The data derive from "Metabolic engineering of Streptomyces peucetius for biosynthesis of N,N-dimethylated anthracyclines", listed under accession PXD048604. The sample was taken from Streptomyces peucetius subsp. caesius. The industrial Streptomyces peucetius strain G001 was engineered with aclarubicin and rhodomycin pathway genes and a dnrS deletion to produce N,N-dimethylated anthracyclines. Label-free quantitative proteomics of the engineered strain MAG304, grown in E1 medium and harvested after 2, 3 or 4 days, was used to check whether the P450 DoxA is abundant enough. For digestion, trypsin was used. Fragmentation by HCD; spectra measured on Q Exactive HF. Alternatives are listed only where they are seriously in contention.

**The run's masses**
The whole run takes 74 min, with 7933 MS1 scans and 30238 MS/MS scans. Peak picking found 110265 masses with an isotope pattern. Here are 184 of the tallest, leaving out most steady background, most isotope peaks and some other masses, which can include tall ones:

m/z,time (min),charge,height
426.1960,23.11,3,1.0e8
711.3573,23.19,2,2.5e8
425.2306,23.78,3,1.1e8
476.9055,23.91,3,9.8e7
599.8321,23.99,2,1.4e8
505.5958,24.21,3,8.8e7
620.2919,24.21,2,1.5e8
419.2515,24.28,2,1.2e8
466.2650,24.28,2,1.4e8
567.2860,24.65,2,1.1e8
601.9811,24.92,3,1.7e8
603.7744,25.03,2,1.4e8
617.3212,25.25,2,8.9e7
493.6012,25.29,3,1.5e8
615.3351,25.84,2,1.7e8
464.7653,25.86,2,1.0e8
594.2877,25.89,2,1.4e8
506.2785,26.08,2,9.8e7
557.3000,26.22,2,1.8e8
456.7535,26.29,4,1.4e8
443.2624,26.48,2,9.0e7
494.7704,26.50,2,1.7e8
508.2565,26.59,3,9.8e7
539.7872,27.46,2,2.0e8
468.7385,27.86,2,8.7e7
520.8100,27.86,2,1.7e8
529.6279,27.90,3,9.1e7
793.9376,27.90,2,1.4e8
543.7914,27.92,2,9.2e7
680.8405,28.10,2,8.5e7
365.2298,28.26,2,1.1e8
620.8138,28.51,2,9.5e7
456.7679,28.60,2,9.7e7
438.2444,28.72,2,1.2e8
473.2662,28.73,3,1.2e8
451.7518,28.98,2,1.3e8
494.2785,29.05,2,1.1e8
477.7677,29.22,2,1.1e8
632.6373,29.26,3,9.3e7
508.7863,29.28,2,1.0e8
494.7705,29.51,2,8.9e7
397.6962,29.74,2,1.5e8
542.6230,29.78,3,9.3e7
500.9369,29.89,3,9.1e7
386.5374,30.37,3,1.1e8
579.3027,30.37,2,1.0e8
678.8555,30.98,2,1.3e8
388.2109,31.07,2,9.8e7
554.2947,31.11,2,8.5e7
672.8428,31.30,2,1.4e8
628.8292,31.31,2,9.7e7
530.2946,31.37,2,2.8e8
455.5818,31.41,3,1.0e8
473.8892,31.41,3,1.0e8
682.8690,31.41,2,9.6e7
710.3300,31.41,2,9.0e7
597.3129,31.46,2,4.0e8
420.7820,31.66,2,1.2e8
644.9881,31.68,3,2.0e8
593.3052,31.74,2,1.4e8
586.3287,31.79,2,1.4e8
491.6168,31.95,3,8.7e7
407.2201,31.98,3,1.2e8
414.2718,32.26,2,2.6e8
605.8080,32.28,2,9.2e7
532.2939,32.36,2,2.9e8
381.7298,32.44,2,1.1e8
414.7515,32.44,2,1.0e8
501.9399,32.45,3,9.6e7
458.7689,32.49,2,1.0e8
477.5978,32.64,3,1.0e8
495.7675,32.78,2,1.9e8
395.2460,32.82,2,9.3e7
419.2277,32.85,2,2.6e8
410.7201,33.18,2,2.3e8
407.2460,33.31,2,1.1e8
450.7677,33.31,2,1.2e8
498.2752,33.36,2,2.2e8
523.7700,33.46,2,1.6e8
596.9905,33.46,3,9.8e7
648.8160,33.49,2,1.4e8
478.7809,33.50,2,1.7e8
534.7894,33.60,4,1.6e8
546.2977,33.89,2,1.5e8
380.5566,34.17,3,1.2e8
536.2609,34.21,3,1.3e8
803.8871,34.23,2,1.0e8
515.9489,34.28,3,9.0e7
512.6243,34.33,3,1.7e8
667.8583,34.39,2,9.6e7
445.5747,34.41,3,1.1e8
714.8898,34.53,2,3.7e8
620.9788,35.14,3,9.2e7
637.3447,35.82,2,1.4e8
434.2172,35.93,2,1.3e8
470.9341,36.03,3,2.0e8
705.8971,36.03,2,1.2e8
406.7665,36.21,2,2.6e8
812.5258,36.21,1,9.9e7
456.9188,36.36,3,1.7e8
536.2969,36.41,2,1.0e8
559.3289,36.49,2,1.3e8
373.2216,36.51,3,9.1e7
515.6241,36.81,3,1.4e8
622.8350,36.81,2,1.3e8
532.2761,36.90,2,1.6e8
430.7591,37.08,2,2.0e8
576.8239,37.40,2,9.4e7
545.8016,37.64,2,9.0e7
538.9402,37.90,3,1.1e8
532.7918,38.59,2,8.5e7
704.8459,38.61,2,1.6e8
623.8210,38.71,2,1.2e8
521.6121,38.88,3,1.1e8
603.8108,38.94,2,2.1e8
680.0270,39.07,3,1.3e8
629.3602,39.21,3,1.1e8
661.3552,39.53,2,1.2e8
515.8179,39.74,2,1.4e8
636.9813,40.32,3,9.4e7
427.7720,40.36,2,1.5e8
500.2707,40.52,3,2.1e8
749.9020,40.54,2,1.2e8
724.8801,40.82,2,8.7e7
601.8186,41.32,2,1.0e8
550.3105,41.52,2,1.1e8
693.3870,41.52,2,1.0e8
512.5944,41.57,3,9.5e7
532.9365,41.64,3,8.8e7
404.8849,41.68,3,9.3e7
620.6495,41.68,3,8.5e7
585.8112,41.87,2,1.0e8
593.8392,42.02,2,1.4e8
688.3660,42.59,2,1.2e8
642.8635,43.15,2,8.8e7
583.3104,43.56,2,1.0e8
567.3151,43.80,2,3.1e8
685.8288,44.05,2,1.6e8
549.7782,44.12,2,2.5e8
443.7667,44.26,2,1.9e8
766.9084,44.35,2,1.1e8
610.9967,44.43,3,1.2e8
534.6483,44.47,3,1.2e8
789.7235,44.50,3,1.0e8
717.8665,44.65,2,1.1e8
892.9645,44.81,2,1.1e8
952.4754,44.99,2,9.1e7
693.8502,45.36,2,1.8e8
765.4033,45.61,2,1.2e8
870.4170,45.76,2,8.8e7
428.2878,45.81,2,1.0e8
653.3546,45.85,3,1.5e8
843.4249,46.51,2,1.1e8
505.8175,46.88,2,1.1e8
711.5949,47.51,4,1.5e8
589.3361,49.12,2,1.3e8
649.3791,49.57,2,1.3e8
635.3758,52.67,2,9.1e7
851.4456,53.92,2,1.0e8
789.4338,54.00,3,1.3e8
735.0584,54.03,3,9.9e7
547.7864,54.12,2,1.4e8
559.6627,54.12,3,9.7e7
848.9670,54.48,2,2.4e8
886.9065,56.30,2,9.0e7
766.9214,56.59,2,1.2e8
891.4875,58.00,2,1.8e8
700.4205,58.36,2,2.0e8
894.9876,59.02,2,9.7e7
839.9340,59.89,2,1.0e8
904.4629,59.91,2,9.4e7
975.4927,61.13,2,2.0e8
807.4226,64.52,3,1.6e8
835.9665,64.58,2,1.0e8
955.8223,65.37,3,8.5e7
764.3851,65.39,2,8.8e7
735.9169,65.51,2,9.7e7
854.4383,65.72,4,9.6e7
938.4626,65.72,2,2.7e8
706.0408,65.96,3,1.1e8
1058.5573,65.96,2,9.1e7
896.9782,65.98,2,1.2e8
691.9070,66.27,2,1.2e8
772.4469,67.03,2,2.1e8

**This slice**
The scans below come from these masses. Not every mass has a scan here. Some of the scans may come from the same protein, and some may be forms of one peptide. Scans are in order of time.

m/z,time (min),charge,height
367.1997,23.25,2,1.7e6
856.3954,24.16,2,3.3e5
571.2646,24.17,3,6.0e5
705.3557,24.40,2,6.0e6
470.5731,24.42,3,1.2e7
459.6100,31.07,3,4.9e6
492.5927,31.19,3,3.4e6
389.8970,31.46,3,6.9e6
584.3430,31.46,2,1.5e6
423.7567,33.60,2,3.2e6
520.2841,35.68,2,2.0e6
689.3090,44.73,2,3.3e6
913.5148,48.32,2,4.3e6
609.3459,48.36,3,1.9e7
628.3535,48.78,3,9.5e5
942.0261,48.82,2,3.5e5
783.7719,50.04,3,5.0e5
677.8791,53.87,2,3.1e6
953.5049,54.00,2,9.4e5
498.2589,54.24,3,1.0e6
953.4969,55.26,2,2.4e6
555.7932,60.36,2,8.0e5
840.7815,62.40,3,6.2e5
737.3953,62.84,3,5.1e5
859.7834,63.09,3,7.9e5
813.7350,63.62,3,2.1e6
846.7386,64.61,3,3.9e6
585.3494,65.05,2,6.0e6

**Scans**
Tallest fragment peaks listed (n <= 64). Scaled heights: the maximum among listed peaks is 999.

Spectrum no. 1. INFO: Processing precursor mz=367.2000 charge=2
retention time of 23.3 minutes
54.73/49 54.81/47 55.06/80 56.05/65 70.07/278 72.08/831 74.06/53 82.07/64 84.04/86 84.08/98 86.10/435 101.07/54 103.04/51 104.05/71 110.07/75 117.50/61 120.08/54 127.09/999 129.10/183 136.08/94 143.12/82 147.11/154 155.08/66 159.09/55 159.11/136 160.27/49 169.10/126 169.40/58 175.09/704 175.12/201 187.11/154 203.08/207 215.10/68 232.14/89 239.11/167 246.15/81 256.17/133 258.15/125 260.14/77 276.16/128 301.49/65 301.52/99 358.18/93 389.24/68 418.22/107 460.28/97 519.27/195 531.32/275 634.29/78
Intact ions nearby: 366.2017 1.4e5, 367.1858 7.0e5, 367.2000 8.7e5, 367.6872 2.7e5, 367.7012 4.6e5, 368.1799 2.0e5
Ions assigned: y1 +K 147.11, y2 +E 276.16, y3 +L 389.24, y4 +A 460.28, y5 +A 531.32, b2 +AM 203.08, y1-H2O 129.10, y2-H2O 258.15, a2 175.09, internal AAL 256.17, imm E-H2O 84.04, imm K-NH3 84.08, imm L/I 86.10, imm M 104.05
Interpretation: AMAALEK
Probability: 99%
From: Aspartokinase (OGH68_19855, A0ABY6I924)

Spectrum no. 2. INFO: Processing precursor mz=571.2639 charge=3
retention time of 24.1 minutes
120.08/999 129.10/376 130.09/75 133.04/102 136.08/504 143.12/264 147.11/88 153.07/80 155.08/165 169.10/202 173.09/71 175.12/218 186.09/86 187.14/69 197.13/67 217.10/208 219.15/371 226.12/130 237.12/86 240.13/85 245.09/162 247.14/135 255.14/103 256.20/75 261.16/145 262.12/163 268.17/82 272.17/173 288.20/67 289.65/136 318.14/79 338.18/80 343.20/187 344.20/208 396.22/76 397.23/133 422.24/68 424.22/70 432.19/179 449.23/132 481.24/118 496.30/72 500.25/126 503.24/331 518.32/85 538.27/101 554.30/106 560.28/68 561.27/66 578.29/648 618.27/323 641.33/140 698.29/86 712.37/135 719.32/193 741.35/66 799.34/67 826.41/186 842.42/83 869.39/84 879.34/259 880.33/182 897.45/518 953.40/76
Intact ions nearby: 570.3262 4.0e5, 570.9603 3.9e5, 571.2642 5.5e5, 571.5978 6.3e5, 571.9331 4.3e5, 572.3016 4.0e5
Ions assigned: y1 +K 147.11, y2 +N 261.16, y3 +Y 424.22, y4 +G 481.24, y5 +P 578.29, y5 2+ 289.65, y6 +Y 741.35, b3 +LSH 338.18, b5 +AE 538.27, b6 +C(cam) 698.29, b7 +T 799.34, y1-H2O 129.10, y1-NH3 130.09, y5-NH3 561.27, internal YPG 318.14, imm C(cam) 133.04, imm Y 136.08
Interpretation: LSHAEC(cam)TATYPGYNK
Probability: 99%

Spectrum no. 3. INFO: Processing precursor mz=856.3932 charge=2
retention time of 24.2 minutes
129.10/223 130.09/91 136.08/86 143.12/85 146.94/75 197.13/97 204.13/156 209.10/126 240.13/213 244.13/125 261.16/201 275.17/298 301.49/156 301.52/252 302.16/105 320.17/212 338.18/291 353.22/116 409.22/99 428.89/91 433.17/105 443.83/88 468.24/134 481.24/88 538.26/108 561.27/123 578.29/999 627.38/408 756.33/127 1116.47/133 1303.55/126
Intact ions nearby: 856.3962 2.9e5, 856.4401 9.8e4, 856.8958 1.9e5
The same neutral mass as scan 2, at another charge and at about the same time. Recurring here: that scan's b3, b5, y2, y4 and y5.
Ions assigned: y2 +NK 261.16, y4 +GY 481.24, y5 +P 578.29, y11 1303.55, y13 2+ +HA 756.33, b3 +LSH 338.18, b4 +A 409.22, b5 +E 538.26, y1-H2O 129.10, y1-NH3 130.09, y2-NH3 244.13, y5-NH3 561.27, b3-H2O 320.17, b10-H2O 1116.47, internal HA 209.10, imm Y 136.08
Interpretation: LSHAEC(cam)TATYPGYNK
Probability: 99%

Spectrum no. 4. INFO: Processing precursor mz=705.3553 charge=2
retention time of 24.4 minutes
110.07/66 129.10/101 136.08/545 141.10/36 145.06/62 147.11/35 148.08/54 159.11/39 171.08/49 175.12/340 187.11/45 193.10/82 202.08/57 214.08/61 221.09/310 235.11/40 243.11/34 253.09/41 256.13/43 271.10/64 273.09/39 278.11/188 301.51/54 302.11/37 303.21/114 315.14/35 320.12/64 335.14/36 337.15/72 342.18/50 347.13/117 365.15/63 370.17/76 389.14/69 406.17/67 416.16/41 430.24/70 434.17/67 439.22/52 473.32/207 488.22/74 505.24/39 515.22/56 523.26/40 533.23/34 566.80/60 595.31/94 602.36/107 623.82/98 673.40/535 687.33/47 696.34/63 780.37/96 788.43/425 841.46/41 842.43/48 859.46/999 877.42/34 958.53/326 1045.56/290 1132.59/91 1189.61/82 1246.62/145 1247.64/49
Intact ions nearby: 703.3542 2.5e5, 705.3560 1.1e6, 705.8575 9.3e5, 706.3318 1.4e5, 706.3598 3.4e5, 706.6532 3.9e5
Ions assigned: y1 +R 175.12, y2 +K 303.21, y4 +GI 473.32, y5 +E 602.36, y6 +A 673.40, y7 +D 788.43, y8 +A 859.46, y8 2+ 430.24, y9 +V 958.53, y10 +S 1045.56, y11 +S 1132.59, y11 2+ 566.80, y12 +G 1189.61, y12 2+ 595.31, y13 2+ +G 623.82, b2 +YG 221.09, b3 +G 278.11, b4 +S 365.15, y8-NH3 842.43, b4-H2O 347.13, b5-H2O 434.17, b6-H2O 533.23, a2 193.10, a4 337.15, internal GS 145.06, internal SV-CO 159.11, internal SV 187.11, internal GGS 202.08, imm Y 136.08
Interpretation: YGGSSVADAEGIKR
Probability: 99%
From: Aspartokinase (OGH68_19855, A0ABY6I924)

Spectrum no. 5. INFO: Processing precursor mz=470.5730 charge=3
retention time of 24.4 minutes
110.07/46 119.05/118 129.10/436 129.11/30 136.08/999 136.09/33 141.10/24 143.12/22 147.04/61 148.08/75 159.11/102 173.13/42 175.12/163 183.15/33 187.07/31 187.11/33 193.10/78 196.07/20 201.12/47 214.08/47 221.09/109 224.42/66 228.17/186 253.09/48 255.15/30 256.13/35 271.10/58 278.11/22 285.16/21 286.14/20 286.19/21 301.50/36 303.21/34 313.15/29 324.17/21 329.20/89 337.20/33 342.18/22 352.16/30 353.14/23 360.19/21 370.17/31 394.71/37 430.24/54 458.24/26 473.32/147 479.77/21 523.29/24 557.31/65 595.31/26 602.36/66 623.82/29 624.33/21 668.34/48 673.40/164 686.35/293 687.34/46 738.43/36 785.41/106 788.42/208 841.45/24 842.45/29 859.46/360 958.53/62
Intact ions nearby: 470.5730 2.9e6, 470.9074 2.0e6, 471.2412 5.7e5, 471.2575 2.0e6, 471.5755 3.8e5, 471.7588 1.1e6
The same neutral mass as scan 4, in a different charge state and at about the same time. Shared peaks include scan 4's y5, y6, y7, y8, y8 2+, y9, y12 2+ and y13 2+.
Ions assigned: y1 +R 175.12, y2 +K 303.21, y4 +GI 473.32, y5 +E 602.36, y6 +A 673.40, y6 2+ 337.20, y7 +D 788.42, y7 2+ 394.71, y8 +A 859.46, y8 2+ 430.24, y9 +V 958.53, y9 2+ 479.77, y10 2+ +S 523.29, y12 2+ +GS 595.31, y13 2+ +G 623.82, b2 +YG 221.09, b3 +G 278.11, y2-NH3 286.19, y8-H2O 841.45, a2 193.10, internal SV-CO 159.11, internal AD 187.07, internal SV 187.11, internal VAD 286.14, imm R 129.11, imm Y 136.08
Interpretation: YGGSSVADAEGIKR
Probability: 99%
From: Aspartokinase (OGH68_19855, A0ABY6I924)

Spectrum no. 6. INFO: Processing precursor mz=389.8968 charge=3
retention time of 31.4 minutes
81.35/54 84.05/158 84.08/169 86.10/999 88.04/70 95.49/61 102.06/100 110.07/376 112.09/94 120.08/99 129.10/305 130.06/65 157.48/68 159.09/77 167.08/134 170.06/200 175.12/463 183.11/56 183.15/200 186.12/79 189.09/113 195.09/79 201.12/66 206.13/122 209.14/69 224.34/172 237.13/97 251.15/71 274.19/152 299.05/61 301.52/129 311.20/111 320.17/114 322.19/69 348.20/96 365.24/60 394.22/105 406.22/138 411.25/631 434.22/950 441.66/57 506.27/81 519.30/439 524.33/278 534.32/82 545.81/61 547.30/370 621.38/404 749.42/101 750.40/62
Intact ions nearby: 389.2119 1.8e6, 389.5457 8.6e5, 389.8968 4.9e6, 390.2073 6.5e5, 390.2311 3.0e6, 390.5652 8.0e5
Ions assigned: y1 +R 175.12, y2 +V 274.19, y3 +H 411.25, y3 2+ 206.13, y4 +I 524.33, y5 +P 621.38, y5 2+ 311.20, b2 +RY 320.17, b3 +N 434.22, b4 +I 547.30, y3-NH3 394.22, a3 406.22, a4 519.30, internal HV-CO 209.14, internal HV 237.13, internal IH 251.15, imm L/I 86.10, imm H 110.07, imm R-NH3 112.09
Interpretation: RYNIPIHVR
Probability: 99%
From: Aspartokinase (OGH68_19855, A0ABY6I924)

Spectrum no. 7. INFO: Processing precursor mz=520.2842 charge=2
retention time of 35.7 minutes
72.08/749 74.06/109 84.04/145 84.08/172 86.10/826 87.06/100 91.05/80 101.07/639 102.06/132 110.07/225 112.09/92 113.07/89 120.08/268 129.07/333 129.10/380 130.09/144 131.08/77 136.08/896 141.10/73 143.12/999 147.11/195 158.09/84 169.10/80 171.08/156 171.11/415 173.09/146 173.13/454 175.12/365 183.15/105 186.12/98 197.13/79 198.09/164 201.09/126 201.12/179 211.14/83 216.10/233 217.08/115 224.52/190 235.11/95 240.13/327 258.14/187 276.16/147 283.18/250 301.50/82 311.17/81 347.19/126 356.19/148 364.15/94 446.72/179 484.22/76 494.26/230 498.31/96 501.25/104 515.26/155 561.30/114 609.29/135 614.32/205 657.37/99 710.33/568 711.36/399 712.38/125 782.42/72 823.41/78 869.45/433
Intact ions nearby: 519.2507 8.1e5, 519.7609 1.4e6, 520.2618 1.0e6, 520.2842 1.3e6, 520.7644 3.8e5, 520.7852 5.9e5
Ions assigned: y1 +R 175.12, y3 +YY 501.25, y4 +L 614.32, y5 2+ +P 356.19, y6 +A 782.42, y7 +S 869.45, b2 +AV 171.11, b3 +S 258.14, y1-NH3 158.09, y3-NH3 484.22, b3-H2O 240.13, b4-H2O 311.17, a2 143.12, internal AP-CO 141.10, internal AP 169.10, internal PL-CO 183.15, internal PL 211.14, imm V 72.08, imm L/I 86.10, imm R-NH3 112.09, imm Y 136.08
Interpretation: AVSAPLYYR
Probability: 99%
From: TetR/AcrR family transcriptional regulator (OGH68_23065, A0ABY6IAN2)
Another precursor seems to contribute: GASLTDFAEK (2+), giving b2 129.07, y1 147.11, b3 216.10, y2 276.16, y3 347.19, y4 494.26, y5 609.29, y6 710.33, y7 823.41

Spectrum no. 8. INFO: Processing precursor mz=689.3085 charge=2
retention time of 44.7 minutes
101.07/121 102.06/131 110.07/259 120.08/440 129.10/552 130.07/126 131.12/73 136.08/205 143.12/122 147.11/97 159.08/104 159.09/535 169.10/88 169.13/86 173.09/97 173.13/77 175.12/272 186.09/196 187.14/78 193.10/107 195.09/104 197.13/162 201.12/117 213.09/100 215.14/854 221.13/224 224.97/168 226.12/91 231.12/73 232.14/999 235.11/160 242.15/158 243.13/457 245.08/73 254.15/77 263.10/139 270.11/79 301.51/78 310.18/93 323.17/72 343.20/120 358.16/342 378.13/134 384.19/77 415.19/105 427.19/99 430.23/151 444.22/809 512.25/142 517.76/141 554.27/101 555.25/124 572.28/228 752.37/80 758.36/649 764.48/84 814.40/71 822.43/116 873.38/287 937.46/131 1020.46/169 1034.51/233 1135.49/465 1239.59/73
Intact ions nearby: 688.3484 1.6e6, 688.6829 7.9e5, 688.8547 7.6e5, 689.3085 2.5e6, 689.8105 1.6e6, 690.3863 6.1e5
Ions assigned: y1 +R 175.12, y2 +G 232.14, y4 +PD 444.22, y5 +Q 572.28, y6 +W 758.36, y7 +D 873.38, y8 +F 1020.46, y9 +D 1135.49, b2 +LE 243.13, b3 +D 358.16, y4-NH3 427.19, y5-H2O 554.27, y5-NH3 555.25, a2 215.14, internal PD 213.09, internal QP 226.12, internal DF-CO 235.11, internal ED 245.08, internal DF 263.10, internal PDG 270.11, internal DFD 378.13, imm Q 101.07, imm E 102.06, imm F 120.08, imm W 159.09
Interpretation: LEDFDWQPDGR
Probability: 99%

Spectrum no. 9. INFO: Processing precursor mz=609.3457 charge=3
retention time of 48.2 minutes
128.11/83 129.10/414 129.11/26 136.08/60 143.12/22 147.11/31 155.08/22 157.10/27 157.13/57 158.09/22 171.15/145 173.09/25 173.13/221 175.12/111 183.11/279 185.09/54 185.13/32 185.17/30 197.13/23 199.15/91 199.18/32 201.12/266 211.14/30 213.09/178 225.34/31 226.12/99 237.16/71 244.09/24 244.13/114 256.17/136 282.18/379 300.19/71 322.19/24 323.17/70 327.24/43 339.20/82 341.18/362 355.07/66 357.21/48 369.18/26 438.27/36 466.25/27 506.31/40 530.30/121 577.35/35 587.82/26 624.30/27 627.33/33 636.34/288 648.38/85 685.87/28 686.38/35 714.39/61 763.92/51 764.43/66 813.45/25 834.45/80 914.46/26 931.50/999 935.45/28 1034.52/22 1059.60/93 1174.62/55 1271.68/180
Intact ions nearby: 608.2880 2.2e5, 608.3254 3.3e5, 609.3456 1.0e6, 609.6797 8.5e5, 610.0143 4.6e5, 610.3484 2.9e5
Ions assigned: y1 +R 175.12, y2 +F 322.19, y4 +AI 506.31, y5 +A 577.35, y6 +A 648.38, y8 +GE 834.45, y9 +P 931.50, y9 2+ 466.25, y10 +K 1059.60, y10 2+ 530.30, y11 +D 1174.62, y11 2+ 587.82, y12 +P 1271.68, y12 2+ 636.34, y13 2+ +V 685.87, y14 2+ +G 714.39, y15 2+ +V 763.92, y16 2+ +V 813.45, b2 +VT 201.12, b3 +V 300.19, y1-NH3 158.09, y12-H2O 2+ 627.33, b2-H2O 183.11, b3-H2O 282.18, b5-H2O 438.27, a2 173.13, internal VG-CO 129.10, internal PG 155.08, internal VG 157.10, internal AI-CO 157.13, internal VV-CO 171.15, internal PD-CO 185.09, internal AI 185.13, internal VP 197.13, internal VV 199.15, internal PD 213.09, internal DK 244.13, internal VVG 256.17, internal PDK 341.18, internal TVVG 357.21, internal GVPD 369.18, internal PDKPGE 624.30, imm R 129.11, y13 2+ 13C 686.38
Interpretation: VTVVGVPDKPGEAAAIFR
Probability: 99%
From: Aspartokinase (OGH68_19855, A0ABY6I924)

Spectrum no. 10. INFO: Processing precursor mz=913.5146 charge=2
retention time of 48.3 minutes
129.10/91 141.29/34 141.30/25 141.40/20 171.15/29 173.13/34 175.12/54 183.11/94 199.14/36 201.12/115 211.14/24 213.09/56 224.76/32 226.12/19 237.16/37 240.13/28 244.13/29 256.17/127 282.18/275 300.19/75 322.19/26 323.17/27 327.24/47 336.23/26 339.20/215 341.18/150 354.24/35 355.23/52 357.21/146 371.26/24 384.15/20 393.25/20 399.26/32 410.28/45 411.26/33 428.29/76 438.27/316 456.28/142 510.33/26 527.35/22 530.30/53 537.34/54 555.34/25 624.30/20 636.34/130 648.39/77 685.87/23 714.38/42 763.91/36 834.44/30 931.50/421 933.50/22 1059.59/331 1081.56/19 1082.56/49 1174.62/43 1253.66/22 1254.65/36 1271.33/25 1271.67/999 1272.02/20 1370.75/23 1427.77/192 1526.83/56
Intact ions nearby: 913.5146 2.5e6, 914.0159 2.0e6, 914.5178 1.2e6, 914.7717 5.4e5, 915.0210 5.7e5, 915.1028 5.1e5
The same neutral mass as scan 9, at another charge and at about the same time. The peaks in common include scan 9's y10, y10 2+, y11, y12, y12 2+, y13 2+, y14 2+ and y15 2+.
Ions assigned: y1 +R 175.12, y2 +F 322.19, y6 648.39, y8 +GE 834.44, y9 +P 931.50, y10 +K 1059.59, y10 2+ 530.30, y11 +D 1174.62, y12 +P 1271.67, y12 2+ 636.34, y13 +V 1370.75, y13 2+ 685.87, y14 +G 1427.77, y14 2+ 714.38, y15 +V 1526.83, y15 2+ 763.91, b2 +VT 201.12, b3 +V 300.19, b4 +V 399.26, b5 +G 456.28, b6 +V 555.34, y12-H2O 1253.66, y12-NH3 1254.65, b2-H2O 183.11, b3-H2O 282.18, b5-H2O 438.27, b6-H2O 537.34, a2 173.13, a4 371.26, a5 428.29, a6 527.35, internal VV-CO 171.15, internal VV 199.14, internal PD 213.09, internal DK 244.13, internal VVG 256.17, internal PDK 341.18, internal VVGV 355.23, internal TVVG 357.21, internal PDKPGE 624.30
Interpretation: VTVVGVPDKPGEAAAIFR
Probability: 99%
From: Aspartokinase (OGH68_19855, A0ABY6I924)

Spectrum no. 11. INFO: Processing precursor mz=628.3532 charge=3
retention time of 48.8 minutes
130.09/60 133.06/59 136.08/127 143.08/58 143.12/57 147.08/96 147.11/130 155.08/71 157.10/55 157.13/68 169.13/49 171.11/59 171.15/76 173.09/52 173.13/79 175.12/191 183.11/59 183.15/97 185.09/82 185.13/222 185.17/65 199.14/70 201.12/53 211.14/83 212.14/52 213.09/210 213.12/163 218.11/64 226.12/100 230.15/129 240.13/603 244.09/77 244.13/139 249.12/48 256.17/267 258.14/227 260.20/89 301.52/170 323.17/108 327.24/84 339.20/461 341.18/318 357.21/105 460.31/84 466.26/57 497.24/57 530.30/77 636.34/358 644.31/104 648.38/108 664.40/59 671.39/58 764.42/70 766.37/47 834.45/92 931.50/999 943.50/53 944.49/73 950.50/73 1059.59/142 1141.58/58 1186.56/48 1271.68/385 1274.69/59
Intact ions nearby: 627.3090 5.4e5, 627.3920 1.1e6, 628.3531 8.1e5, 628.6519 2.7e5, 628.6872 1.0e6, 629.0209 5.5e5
Relative to scan 9, this peptide measures about 57.02 Da heavier. Recurring here: scan 9's y6, y8, y9, y9 2+, y10, y10 2+, y12 and y12 2+. Moved by the same mass: scan 9's b2 to 258.14, b3 to 357.21.
Ions assigned: y1 +R 175.12, y6 648.38, y8 +GE 834.45, y9 +P 931.50, y9 2+ 466.26, y10 +K 1059.59, y10 2+ 530.30, y12 +PD 1271.68, y12 2+ 636.34, b1 +(cam)-V 157.10, b2 +T 258.14, b3 +V 357.21, b2-H2O 240.13, b3-H2O 339.20, a2 230.15, internal AA 143.08, internal PG 155.08, internal AI-CO 157.13, internal VV-CO 171.15, internal TV-CO 173.13, internal TV-H2O 183.11, internal PD-CO 185.09, internal AI 185.13, internal VV 199.14, internal TV 201.12, internal PD 213.09, internal DK 244.13, internal VVG 256.17, internal PDK 341.18
Interpretation: (cam)-VTVVGVPDKPGEAAAIFR
Probability: 85%
Other possibilities: other, probability 15%
From: Aspartokinase (OGH68_19855, A0ABY6I924)

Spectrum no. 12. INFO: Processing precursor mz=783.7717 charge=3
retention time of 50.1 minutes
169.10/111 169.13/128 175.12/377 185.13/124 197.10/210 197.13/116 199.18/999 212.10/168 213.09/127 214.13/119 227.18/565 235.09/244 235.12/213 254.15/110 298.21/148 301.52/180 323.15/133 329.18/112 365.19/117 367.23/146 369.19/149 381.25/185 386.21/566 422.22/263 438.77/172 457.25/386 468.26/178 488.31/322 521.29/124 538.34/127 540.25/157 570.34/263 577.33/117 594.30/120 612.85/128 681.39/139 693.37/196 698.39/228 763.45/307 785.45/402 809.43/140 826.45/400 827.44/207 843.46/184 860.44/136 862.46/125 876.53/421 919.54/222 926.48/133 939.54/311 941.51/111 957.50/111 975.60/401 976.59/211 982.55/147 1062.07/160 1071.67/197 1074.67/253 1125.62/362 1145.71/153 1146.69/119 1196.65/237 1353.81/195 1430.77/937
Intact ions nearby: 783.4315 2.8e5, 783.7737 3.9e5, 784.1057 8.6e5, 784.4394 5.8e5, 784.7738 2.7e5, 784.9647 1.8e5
Ions assigned: no ion series assigned
Interpretation: no peptide assigned

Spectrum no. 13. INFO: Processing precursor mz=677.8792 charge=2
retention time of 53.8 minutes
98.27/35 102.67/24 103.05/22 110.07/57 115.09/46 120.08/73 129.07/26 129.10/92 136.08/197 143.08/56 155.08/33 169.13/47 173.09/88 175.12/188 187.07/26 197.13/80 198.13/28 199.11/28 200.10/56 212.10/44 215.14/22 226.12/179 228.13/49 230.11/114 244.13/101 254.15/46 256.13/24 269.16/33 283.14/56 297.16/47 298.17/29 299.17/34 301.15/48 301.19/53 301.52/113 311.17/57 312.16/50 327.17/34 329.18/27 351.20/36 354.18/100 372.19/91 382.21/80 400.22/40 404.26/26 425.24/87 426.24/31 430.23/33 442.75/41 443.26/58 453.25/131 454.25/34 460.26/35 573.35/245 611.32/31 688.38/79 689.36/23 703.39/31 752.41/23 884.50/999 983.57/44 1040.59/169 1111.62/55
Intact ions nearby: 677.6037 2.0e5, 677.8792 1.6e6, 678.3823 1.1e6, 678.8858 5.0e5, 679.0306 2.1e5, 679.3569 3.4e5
Ions assigned: y1 +R 175.12, y3 +WV 460.26, y4 +I 573.35, y5 +D 688.38, y7 +PV 884.50, y7 2+ 442.75, y8 +V 983.57, y9 +G 1040.59, y10 +A 1111.62, b2 +AA 143.08, b3 +T 244.13, b5 +AG 372.19, b3-H2O 226.12, b4-H2O 297.16, b5-H2O 354.18, b6-H2O 453.25, a2 115.09, internal AG 129.07, internal AT-H2O 155.08, internal VP-CO 169.13, internal AT 173.09, internal VP 197.13, internal TAG-H2O 212.10, internal AGV 228.13, internal TAG 230.11, internal GVP 254.15, internal ATAG 301.15, internal PVD 312.16, internal TAGV 329.18, internal PVDIW 611.32
Interpretation: AATAGVPVDIWVR
Probability: 99%

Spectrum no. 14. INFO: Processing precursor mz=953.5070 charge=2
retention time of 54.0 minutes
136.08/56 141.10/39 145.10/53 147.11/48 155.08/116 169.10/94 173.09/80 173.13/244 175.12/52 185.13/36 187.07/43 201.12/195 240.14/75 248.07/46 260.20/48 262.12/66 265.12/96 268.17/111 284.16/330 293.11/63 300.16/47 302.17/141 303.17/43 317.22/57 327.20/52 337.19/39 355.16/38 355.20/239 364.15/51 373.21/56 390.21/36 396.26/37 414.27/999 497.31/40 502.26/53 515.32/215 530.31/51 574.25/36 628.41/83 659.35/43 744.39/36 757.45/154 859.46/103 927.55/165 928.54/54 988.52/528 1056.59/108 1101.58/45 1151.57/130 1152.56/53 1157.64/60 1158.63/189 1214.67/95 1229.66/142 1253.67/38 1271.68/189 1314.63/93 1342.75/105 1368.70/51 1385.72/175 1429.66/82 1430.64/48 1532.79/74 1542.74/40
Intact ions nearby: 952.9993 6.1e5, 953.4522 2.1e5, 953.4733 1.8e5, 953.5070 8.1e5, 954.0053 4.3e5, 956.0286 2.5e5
Ions assigned: y1 +K 147.11, y2 +L 260.20, y3 +G 317.22, y4 +P 414.27, y5 +T 515.32, y6 +L 628.41, y7 +E 757.45, y9 +GI 927.55, y10 +E 1056.59, y11 +T 1157.64, y12 +G 1214.67, y13 +G 1271.68, y14 +N 1385.72, y15 +F 1532.79, b2 +SL 201.12, b3 +T 302.17, b4 +A 373.21, y4-H2O 396.26, y5-H2O 497.31, y13-H2O 1253.67, y14-NH3 1368.70, b3-H2O 284.16, b4-H2O 355.20, b5-H2O 502.26, a2 173.13, internal TA-CO 145.10, internal PG 155.08, internal TA 173.09, internal EG 187.07, internal FN 262.12, internal PGL 268.17, internal EGI 300.16
Interpretation: SLTAFNGGTEGIELTPGLK picked at isotope +1
Probability: 99%

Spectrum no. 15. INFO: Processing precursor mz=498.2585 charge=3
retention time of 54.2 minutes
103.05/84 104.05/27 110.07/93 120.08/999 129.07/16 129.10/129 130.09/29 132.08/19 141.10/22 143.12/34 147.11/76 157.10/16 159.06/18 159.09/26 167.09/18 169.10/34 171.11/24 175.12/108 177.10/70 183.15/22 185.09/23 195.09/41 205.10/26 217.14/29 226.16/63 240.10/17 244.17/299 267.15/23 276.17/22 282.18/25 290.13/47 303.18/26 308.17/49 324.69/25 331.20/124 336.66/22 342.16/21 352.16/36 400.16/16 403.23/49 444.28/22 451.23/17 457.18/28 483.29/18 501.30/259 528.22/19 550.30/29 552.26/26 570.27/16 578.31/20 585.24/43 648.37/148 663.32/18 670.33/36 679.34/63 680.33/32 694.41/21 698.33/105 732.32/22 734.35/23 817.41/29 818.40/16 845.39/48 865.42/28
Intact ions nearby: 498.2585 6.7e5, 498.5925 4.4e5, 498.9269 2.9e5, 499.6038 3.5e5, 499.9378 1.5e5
Ions assigned: y1 +K 147.11, y2 +P 244.17, y3 +S 331.20, y4 +L 444.28, y5 +G 501.30, y6 +F 648.37, y6 2+ 324.69, b2 +IG 171.11, b3 +H 308.17, b5 +FD 570.27, b7 +AG 698.33, b8 +F 845.39, y1-H2O 129.10, y1-NH3 130.09, y2-H2O 226.16, y3-H2O 2+ 157.10, y5-H2O 483.29, b5-H2O 552.26, a2 143.12, a7 670.33, internal AG 129.07, internal GH-CO 167.09, internal GF-CO 177.10, internal SP 185.09, internal GH 195.09, internal GF 205.10, internal GHF 342.16, internal HFD 400.16, internal GHFD 457.18, imm H 110.07, imm F 120.08
Interpretation: IGHFDAGFFGLSPK
Probability: 99%

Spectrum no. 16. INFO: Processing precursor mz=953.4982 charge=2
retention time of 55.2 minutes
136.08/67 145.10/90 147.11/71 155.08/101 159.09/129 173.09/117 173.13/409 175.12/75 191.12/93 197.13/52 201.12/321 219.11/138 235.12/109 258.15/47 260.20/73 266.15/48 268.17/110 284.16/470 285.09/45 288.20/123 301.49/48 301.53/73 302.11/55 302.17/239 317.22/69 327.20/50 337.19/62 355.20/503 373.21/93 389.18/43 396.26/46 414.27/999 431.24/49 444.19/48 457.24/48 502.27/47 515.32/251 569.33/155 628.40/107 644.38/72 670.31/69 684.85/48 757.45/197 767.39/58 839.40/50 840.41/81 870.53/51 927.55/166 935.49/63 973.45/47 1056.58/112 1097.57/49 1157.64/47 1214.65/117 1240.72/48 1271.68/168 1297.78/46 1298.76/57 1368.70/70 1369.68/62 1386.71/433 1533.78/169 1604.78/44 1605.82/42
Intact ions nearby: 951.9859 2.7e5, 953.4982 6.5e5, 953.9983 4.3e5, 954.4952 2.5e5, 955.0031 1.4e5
Ions assigned: y1 +K 147.11, y2 +L 260.20, y3 +G 317.22, y4 +P 414.27, y5 +T 515.32, y6 +L 628.40, y7 +E 757.45, y8 +I 870.53, y9 +G 927.55, y11 +TE 1157.64, y13 +GG 1271.68, y14 +N(deam) 1386.71, y15 +F 1533.78, y15 2+ 767.39, b2 +SL 201.12, b3 +T 302.17, b4 +A 373.21, y4-H2O 396.26, y14-H2O 1368.70, y14-NH3 1369.68, y14-H2O 2+ 684.85, b3-H2O 284.16, b4-H2O 355.20, b5-H2O 502.27, a2 173.13, internal TA-CO 145.10, internal PG 155.08, internal TA 173.09, internal AF-CO 191.12, internal AF 219.11, internal PGL 268.17
Interpretation: SLTAFN(deam)GGTEGIELTPGLK
Probability: 90%

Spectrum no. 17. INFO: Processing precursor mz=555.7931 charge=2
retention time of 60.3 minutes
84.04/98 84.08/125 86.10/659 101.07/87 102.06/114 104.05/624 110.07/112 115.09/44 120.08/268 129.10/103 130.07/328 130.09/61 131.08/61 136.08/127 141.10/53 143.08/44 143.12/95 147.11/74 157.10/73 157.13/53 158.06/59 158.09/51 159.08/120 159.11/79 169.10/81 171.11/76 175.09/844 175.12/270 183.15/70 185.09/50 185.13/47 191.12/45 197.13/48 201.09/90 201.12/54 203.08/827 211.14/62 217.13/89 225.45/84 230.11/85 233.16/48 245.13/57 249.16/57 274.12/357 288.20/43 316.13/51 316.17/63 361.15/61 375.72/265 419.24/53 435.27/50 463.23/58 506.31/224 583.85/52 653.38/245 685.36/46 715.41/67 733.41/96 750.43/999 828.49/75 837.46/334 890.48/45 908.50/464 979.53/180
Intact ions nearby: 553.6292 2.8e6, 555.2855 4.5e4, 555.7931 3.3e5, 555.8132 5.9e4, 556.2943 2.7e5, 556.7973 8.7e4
Ions assigned: y1 +R 175.12, y2 +L 288.20, y3 +F 435.27, y4 +A 506.31, y5 +F 653.38, y6 +P 750.43, y6 2+ 375.72, y7 +S 837.46, y7 2+ 419.24, y8 +A 908.50, y9 +A 979.53, b2 +MA 203.08, b3 +A 274.12, b4 +S 361.15, y1-NH3 158.09, y6-NH3 733.41, y8-H2O 890.48, a2 175.09, internal AA-CO 115.09, internal AS-CO 131.08, internal AA 143.08, internal SP-CO 157.10, internal AS 159.08, internal SP 185.09, internal PF-CO 217.13, internal AAS 230.11, internal PF 245.13, internal PFA 316.17, internal PFAF 463.23, imm L/I 86.10, imm M 104.05, imm F 120.08
Interpretation: MAASPFAFLR
Probability: 99%
From: DUF2252 domain-containing protein (OGH68_18800, A0ABY6IHV1)

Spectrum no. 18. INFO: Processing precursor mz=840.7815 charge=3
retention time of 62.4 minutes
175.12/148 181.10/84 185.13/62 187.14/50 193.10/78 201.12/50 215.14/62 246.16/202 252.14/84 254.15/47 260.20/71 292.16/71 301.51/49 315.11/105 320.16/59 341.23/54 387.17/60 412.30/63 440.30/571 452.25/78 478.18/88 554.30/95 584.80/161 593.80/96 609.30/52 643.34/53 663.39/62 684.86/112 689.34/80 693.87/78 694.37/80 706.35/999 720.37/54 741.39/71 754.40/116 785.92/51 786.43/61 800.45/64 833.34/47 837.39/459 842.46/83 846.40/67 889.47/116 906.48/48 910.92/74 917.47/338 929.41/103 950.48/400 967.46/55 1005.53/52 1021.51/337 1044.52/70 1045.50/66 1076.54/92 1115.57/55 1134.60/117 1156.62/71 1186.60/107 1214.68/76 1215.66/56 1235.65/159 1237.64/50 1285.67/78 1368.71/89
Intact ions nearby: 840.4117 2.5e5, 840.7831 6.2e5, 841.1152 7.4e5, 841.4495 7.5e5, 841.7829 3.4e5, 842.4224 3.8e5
Ions assigned: y1 +R 175.12, y2 +A 246.16, y5 +AYE 609.30, y6 +P 706.35, y7 +M 837.39, y8 +L 950.48, y9 +A 1021.51, y10 +L 1134.60, y11 +T 1235.65, b3 +RIA 341.23, b4 +V 440.30, b7 +PGC(cam) 754.40, b8 +Y 917.47, b10 +PT 1115.57, b11 +A 1186.60, b11 2+ 593.80, b12 +V 1285.67, b12 2+ 643.34, b13 2+ +T 693.87, b15 2+ +LA 785.92, b16 2+ +L 842.46, y13-H2O 2+ 694.37, b11-H2O 2+ 584.80, b13-H2O 1368.71, b13-H2O 2+ 684.86, b14-H2O 2+ 741.39, a4 412.30, a8 889.47, internal IA 185.13, internal TL-CO 187.14, internal VT 201.12, internal TL 215.14, internal VPG 254.15, internal PGC(cam) 315.11, internal PGC(cam)Y 478.18, b15 2+ 13C 786.43
Interpretation: RIAVPGC(cam)YPTAVTLALMPAYEAR
Probability: 90%

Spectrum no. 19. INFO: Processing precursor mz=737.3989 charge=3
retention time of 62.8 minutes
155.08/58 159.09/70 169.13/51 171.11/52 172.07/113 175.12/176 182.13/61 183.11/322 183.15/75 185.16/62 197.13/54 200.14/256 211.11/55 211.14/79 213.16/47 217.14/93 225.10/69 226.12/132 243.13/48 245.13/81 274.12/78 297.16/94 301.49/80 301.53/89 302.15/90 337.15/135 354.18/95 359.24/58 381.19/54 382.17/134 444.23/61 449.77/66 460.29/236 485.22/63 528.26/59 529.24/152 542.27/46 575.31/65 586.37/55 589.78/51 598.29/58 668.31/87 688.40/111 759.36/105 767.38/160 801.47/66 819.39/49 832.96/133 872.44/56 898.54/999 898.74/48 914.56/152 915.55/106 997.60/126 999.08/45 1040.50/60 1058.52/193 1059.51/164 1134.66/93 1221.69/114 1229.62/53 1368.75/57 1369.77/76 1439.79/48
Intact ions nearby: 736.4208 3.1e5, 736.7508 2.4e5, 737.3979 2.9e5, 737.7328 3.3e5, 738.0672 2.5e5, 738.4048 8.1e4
Ions assigned: y1 +R 175.12, y3 +AL 359.24, y4 +T 460.29, y5 +D 575.31, y6 +I 688.40, y7 +L 801.47, y8 +P 898.54, y8 2+ 449.77, y9 +V 997.60, y10 +H 1134.66, y11 +S 1221.69, y12 +F 1368.75, y13 +A 1439.79, y15 2+ +PQ 832.96, b2-NH3 211.11, b4-H2O 381.19, b4-NH3 382.17, b5-H2O 528.26, b5-NH3 529.24, b10-H2O 1058.52, b11-H2O 2+ 598.29, a2 200.14, internal VP-CO 169.13, internal GN 172.07, internal PL-CO 183.15, internal VP 197.13, internal PL 211.14, internal SH 225.10, internal PQ 226.12, internal PQA 297.16, internal PQAFSH 668.31, y12 13C 1369.77
Interpretation: QVGNFPQAFSHVPLIDTALR
Probability: 99%
From: Glycoside hydrolase family 15 protein (OGH68_07680, A0ABY6IHE8)

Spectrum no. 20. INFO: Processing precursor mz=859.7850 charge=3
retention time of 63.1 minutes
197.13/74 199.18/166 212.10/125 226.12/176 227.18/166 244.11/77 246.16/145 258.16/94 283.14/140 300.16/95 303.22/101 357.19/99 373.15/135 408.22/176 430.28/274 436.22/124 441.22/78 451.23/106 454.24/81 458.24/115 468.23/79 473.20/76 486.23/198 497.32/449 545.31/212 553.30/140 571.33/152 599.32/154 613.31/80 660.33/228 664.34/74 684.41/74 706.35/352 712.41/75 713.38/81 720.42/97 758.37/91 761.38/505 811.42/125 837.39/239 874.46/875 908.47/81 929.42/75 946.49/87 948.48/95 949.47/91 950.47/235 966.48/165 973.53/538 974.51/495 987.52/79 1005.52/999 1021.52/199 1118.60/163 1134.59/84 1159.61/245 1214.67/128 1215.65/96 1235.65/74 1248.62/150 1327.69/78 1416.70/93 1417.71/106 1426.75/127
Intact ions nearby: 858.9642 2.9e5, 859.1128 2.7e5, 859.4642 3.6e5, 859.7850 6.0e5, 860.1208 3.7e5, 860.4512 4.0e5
Ions assigned: y2 +AR 246.16, y6 706.35, y7 +M 837.39, y8 +L 950.47, y9 +A 1021.52, y10 +L 1134.59, y11 +T 1235.65, b4 497.32, b7 +PGC(cam) 811.42, y3-H2O 357.19, b11-H2O 2+ 613.31, b13-H2O 2+ 713.38
Interpretation: (cam)-RIAVPGC(cam)YPTAVTLALMPAYEAR
Probability: 35%
Other possibilities: other, probability 65%

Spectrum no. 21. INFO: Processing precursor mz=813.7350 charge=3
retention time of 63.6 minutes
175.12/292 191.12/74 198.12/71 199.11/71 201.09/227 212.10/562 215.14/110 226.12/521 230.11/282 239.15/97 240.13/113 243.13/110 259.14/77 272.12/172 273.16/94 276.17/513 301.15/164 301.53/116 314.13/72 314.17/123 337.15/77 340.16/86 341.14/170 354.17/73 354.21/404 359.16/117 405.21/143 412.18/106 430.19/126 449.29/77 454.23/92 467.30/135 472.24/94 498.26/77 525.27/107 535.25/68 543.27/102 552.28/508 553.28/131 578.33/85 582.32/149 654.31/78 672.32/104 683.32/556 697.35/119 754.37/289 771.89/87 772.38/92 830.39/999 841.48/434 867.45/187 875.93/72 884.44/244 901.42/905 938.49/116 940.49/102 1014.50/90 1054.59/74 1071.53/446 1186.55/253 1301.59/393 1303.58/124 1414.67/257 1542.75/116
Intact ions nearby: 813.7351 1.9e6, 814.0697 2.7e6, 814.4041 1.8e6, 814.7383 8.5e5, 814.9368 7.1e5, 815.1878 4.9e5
Ions assigned: y1 +R 175.12, y2 +T 276.17, y3 +E 405.21, y4 +F 552.28, y5 +M 683.32, y6 +F 830.39, y7 +A 901.42, y8 +L 1014.50, y9 +G 1071.53, y10 +D 1186.55, y11 +D 1301.59, y12 +I 1414.67, y13 +K 1542.75, y13 2+ 771.89, y15 2+ +PQ 884.44, b3 +ASA 230.11, b4 +A 301.15, b5 +E 430.19, b6 +L 543.27, b7 +E 672.32, y2-NH3 259.14, y4-NH3 535.25, y15-NH3 2+ 875.93, b3-H2O 212.10, b5-H2O 412.18, b6-H2O 525.27, b7-H2O 654.31, a4 273.16, internal PQ-CO 198.12, internal AE 201.09, internal EL-CO 215.14, internal PQ 226.12, internal EL 243.13, internal AAE 272.12, internal AEL 314.17, internal PQK 354.21, internal SAAE 359.16, internal PQKI 467.30, internal KIDD 472.24, internal PQKID 582.32, internal PQKIDD 697.35, y13 2+ 13C 772.38
Interpretation: ASAAELEPQKIDDGLAFMFETR
Probability: 99%

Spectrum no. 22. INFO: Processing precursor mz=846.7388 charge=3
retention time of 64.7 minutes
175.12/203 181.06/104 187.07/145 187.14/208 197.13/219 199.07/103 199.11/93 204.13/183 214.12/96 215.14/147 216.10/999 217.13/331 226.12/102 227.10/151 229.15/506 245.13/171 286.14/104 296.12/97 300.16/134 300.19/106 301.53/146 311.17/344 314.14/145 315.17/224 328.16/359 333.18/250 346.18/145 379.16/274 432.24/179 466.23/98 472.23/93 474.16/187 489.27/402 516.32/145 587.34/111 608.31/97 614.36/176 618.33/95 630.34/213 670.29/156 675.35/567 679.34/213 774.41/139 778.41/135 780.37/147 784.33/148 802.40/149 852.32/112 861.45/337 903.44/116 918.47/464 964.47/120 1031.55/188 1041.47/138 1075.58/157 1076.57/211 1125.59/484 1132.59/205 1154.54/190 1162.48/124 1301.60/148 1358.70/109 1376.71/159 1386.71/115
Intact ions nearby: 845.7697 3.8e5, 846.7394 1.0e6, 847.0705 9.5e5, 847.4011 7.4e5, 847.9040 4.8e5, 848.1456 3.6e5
Ions assigned: no ion series assigned
Interpretation: unassigned

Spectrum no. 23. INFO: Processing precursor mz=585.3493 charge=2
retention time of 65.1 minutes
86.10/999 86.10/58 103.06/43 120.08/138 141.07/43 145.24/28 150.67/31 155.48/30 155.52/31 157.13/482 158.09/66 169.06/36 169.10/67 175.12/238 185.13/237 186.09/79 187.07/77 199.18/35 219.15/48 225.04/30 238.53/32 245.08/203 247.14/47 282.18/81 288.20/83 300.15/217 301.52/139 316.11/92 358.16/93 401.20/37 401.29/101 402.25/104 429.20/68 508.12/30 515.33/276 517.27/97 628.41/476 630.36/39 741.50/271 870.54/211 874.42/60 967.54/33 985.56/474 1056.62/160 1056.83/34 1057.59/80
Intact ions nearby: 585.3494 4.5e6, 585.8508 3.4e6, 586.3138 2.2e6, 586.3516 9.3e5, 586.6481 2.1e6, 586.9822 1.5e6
Ions assigned: y1 +R 175.12, y2 +L 288.20, y3 +L 401.29, y4 +N 515.33, y5 +L 628.41, y6 +L 741.50, y7 +E 870.54, y8 +D 985.56, b2 +LA 185.13, b3 +D 300.15, b4 +E 429.20, y1-NH3 158.09, a2 157.13, a4 401.20, internal AD 187.07, internal DE 245.08, internal ADE 316.11, internal DEL 358.16, imm L/I 86.10
Interpretation: LADELLNLLR
Probability: 99%

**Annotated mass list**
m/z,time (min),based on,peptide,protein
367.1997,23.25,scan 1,AMAALEK,Aspartokinase (A0ABY6I924)
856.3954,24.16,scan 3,LSHAEC(cam)TATYPGYNK,-
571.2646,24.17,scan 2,LSHAEC(cam)TATYPGYNK,-
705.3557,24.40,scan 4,YGGSSVADAEGIKR,Aspartokinase (A0ABY6I924)
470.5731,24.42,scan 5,YGGSSVADAEGIKR,Aspartokinase (A0ABY6I924)
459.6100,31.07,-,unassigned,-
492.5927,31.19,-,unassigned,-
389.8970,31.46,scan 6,RYNIPIHVR,Aspartokinase (A0ABY6I924)
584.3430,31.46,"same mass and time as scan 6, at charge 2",RYNIPIHVR,Aspartokinase (A0ABY6I924)
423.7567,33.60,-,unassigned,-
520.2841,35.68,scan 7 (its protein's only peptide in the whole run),AVSAPLYYR,TetR/AcrR family transcriptional regulator (A0ABY6IAN2) (rests on one peptide)
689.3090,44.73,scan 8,LEDFDWQPDGR,-
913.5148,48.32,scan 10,VTVVGVPDKPGEAAAIFR,Aspartokinase (A0ABY6I924)
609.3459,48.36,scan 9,VTVVGVPDKPGEAAAIFR,Aspartokinase (A0ABY6I924)
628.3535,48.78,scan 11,(cam)-VTVVGVPDKPGEAAAIFR,Aspartokinase (A0ABY6I924)
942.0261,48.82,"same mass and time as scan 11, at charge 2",(cam)-VTVVGVPDKPGEAAAIFR,Aspartokinase (A0ABY6I924)
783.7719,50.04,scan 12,unassigned,-
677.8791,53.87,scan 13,AATAGVPVDIWVR,-
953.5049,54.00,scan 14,SLTAFNGGTEGIELTPGLK picked at isotope +1,-
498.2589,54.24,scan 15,IGHFDAGFFGLSPK,-
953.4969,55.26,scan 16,SLTAFN(deam)GGTEGIELTPGLK,-
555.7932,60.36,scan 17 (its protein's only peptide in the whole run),MAASPFAFLR,DUF2252 domain-containing protein (A0ABY6IHV1) (rests on one peptide)
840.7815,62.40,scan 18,RIAVPGC(cam)YPTAVTLALMPAYEAR,-
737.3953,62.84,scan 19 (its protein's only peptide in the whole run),QVGNFPQAFSHVPLIDTALR,Glycoside hydrolase family 15 protein (A0ABY6IHE8) (rests on one peptide)
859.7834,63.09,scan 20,(cam)-RIAVPGC(cam)YPTAVTLALMPAYEAR (only a guess),-
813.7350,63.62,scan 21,ASAAELEPQKIDDGLAFMFETR,-
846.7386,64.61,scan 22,unassigned,-
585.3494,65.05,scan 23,LADELLNLLR,-

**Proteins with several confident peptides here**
- Scans 1, 4, 5, 6, 9, 10 and 11: 4 peptides of Aspartokinase (OGH68_19855, A0ABY6I924). These scans cover residues 8-21, 222-230, 268-285 and 323-329 of its 423 residues.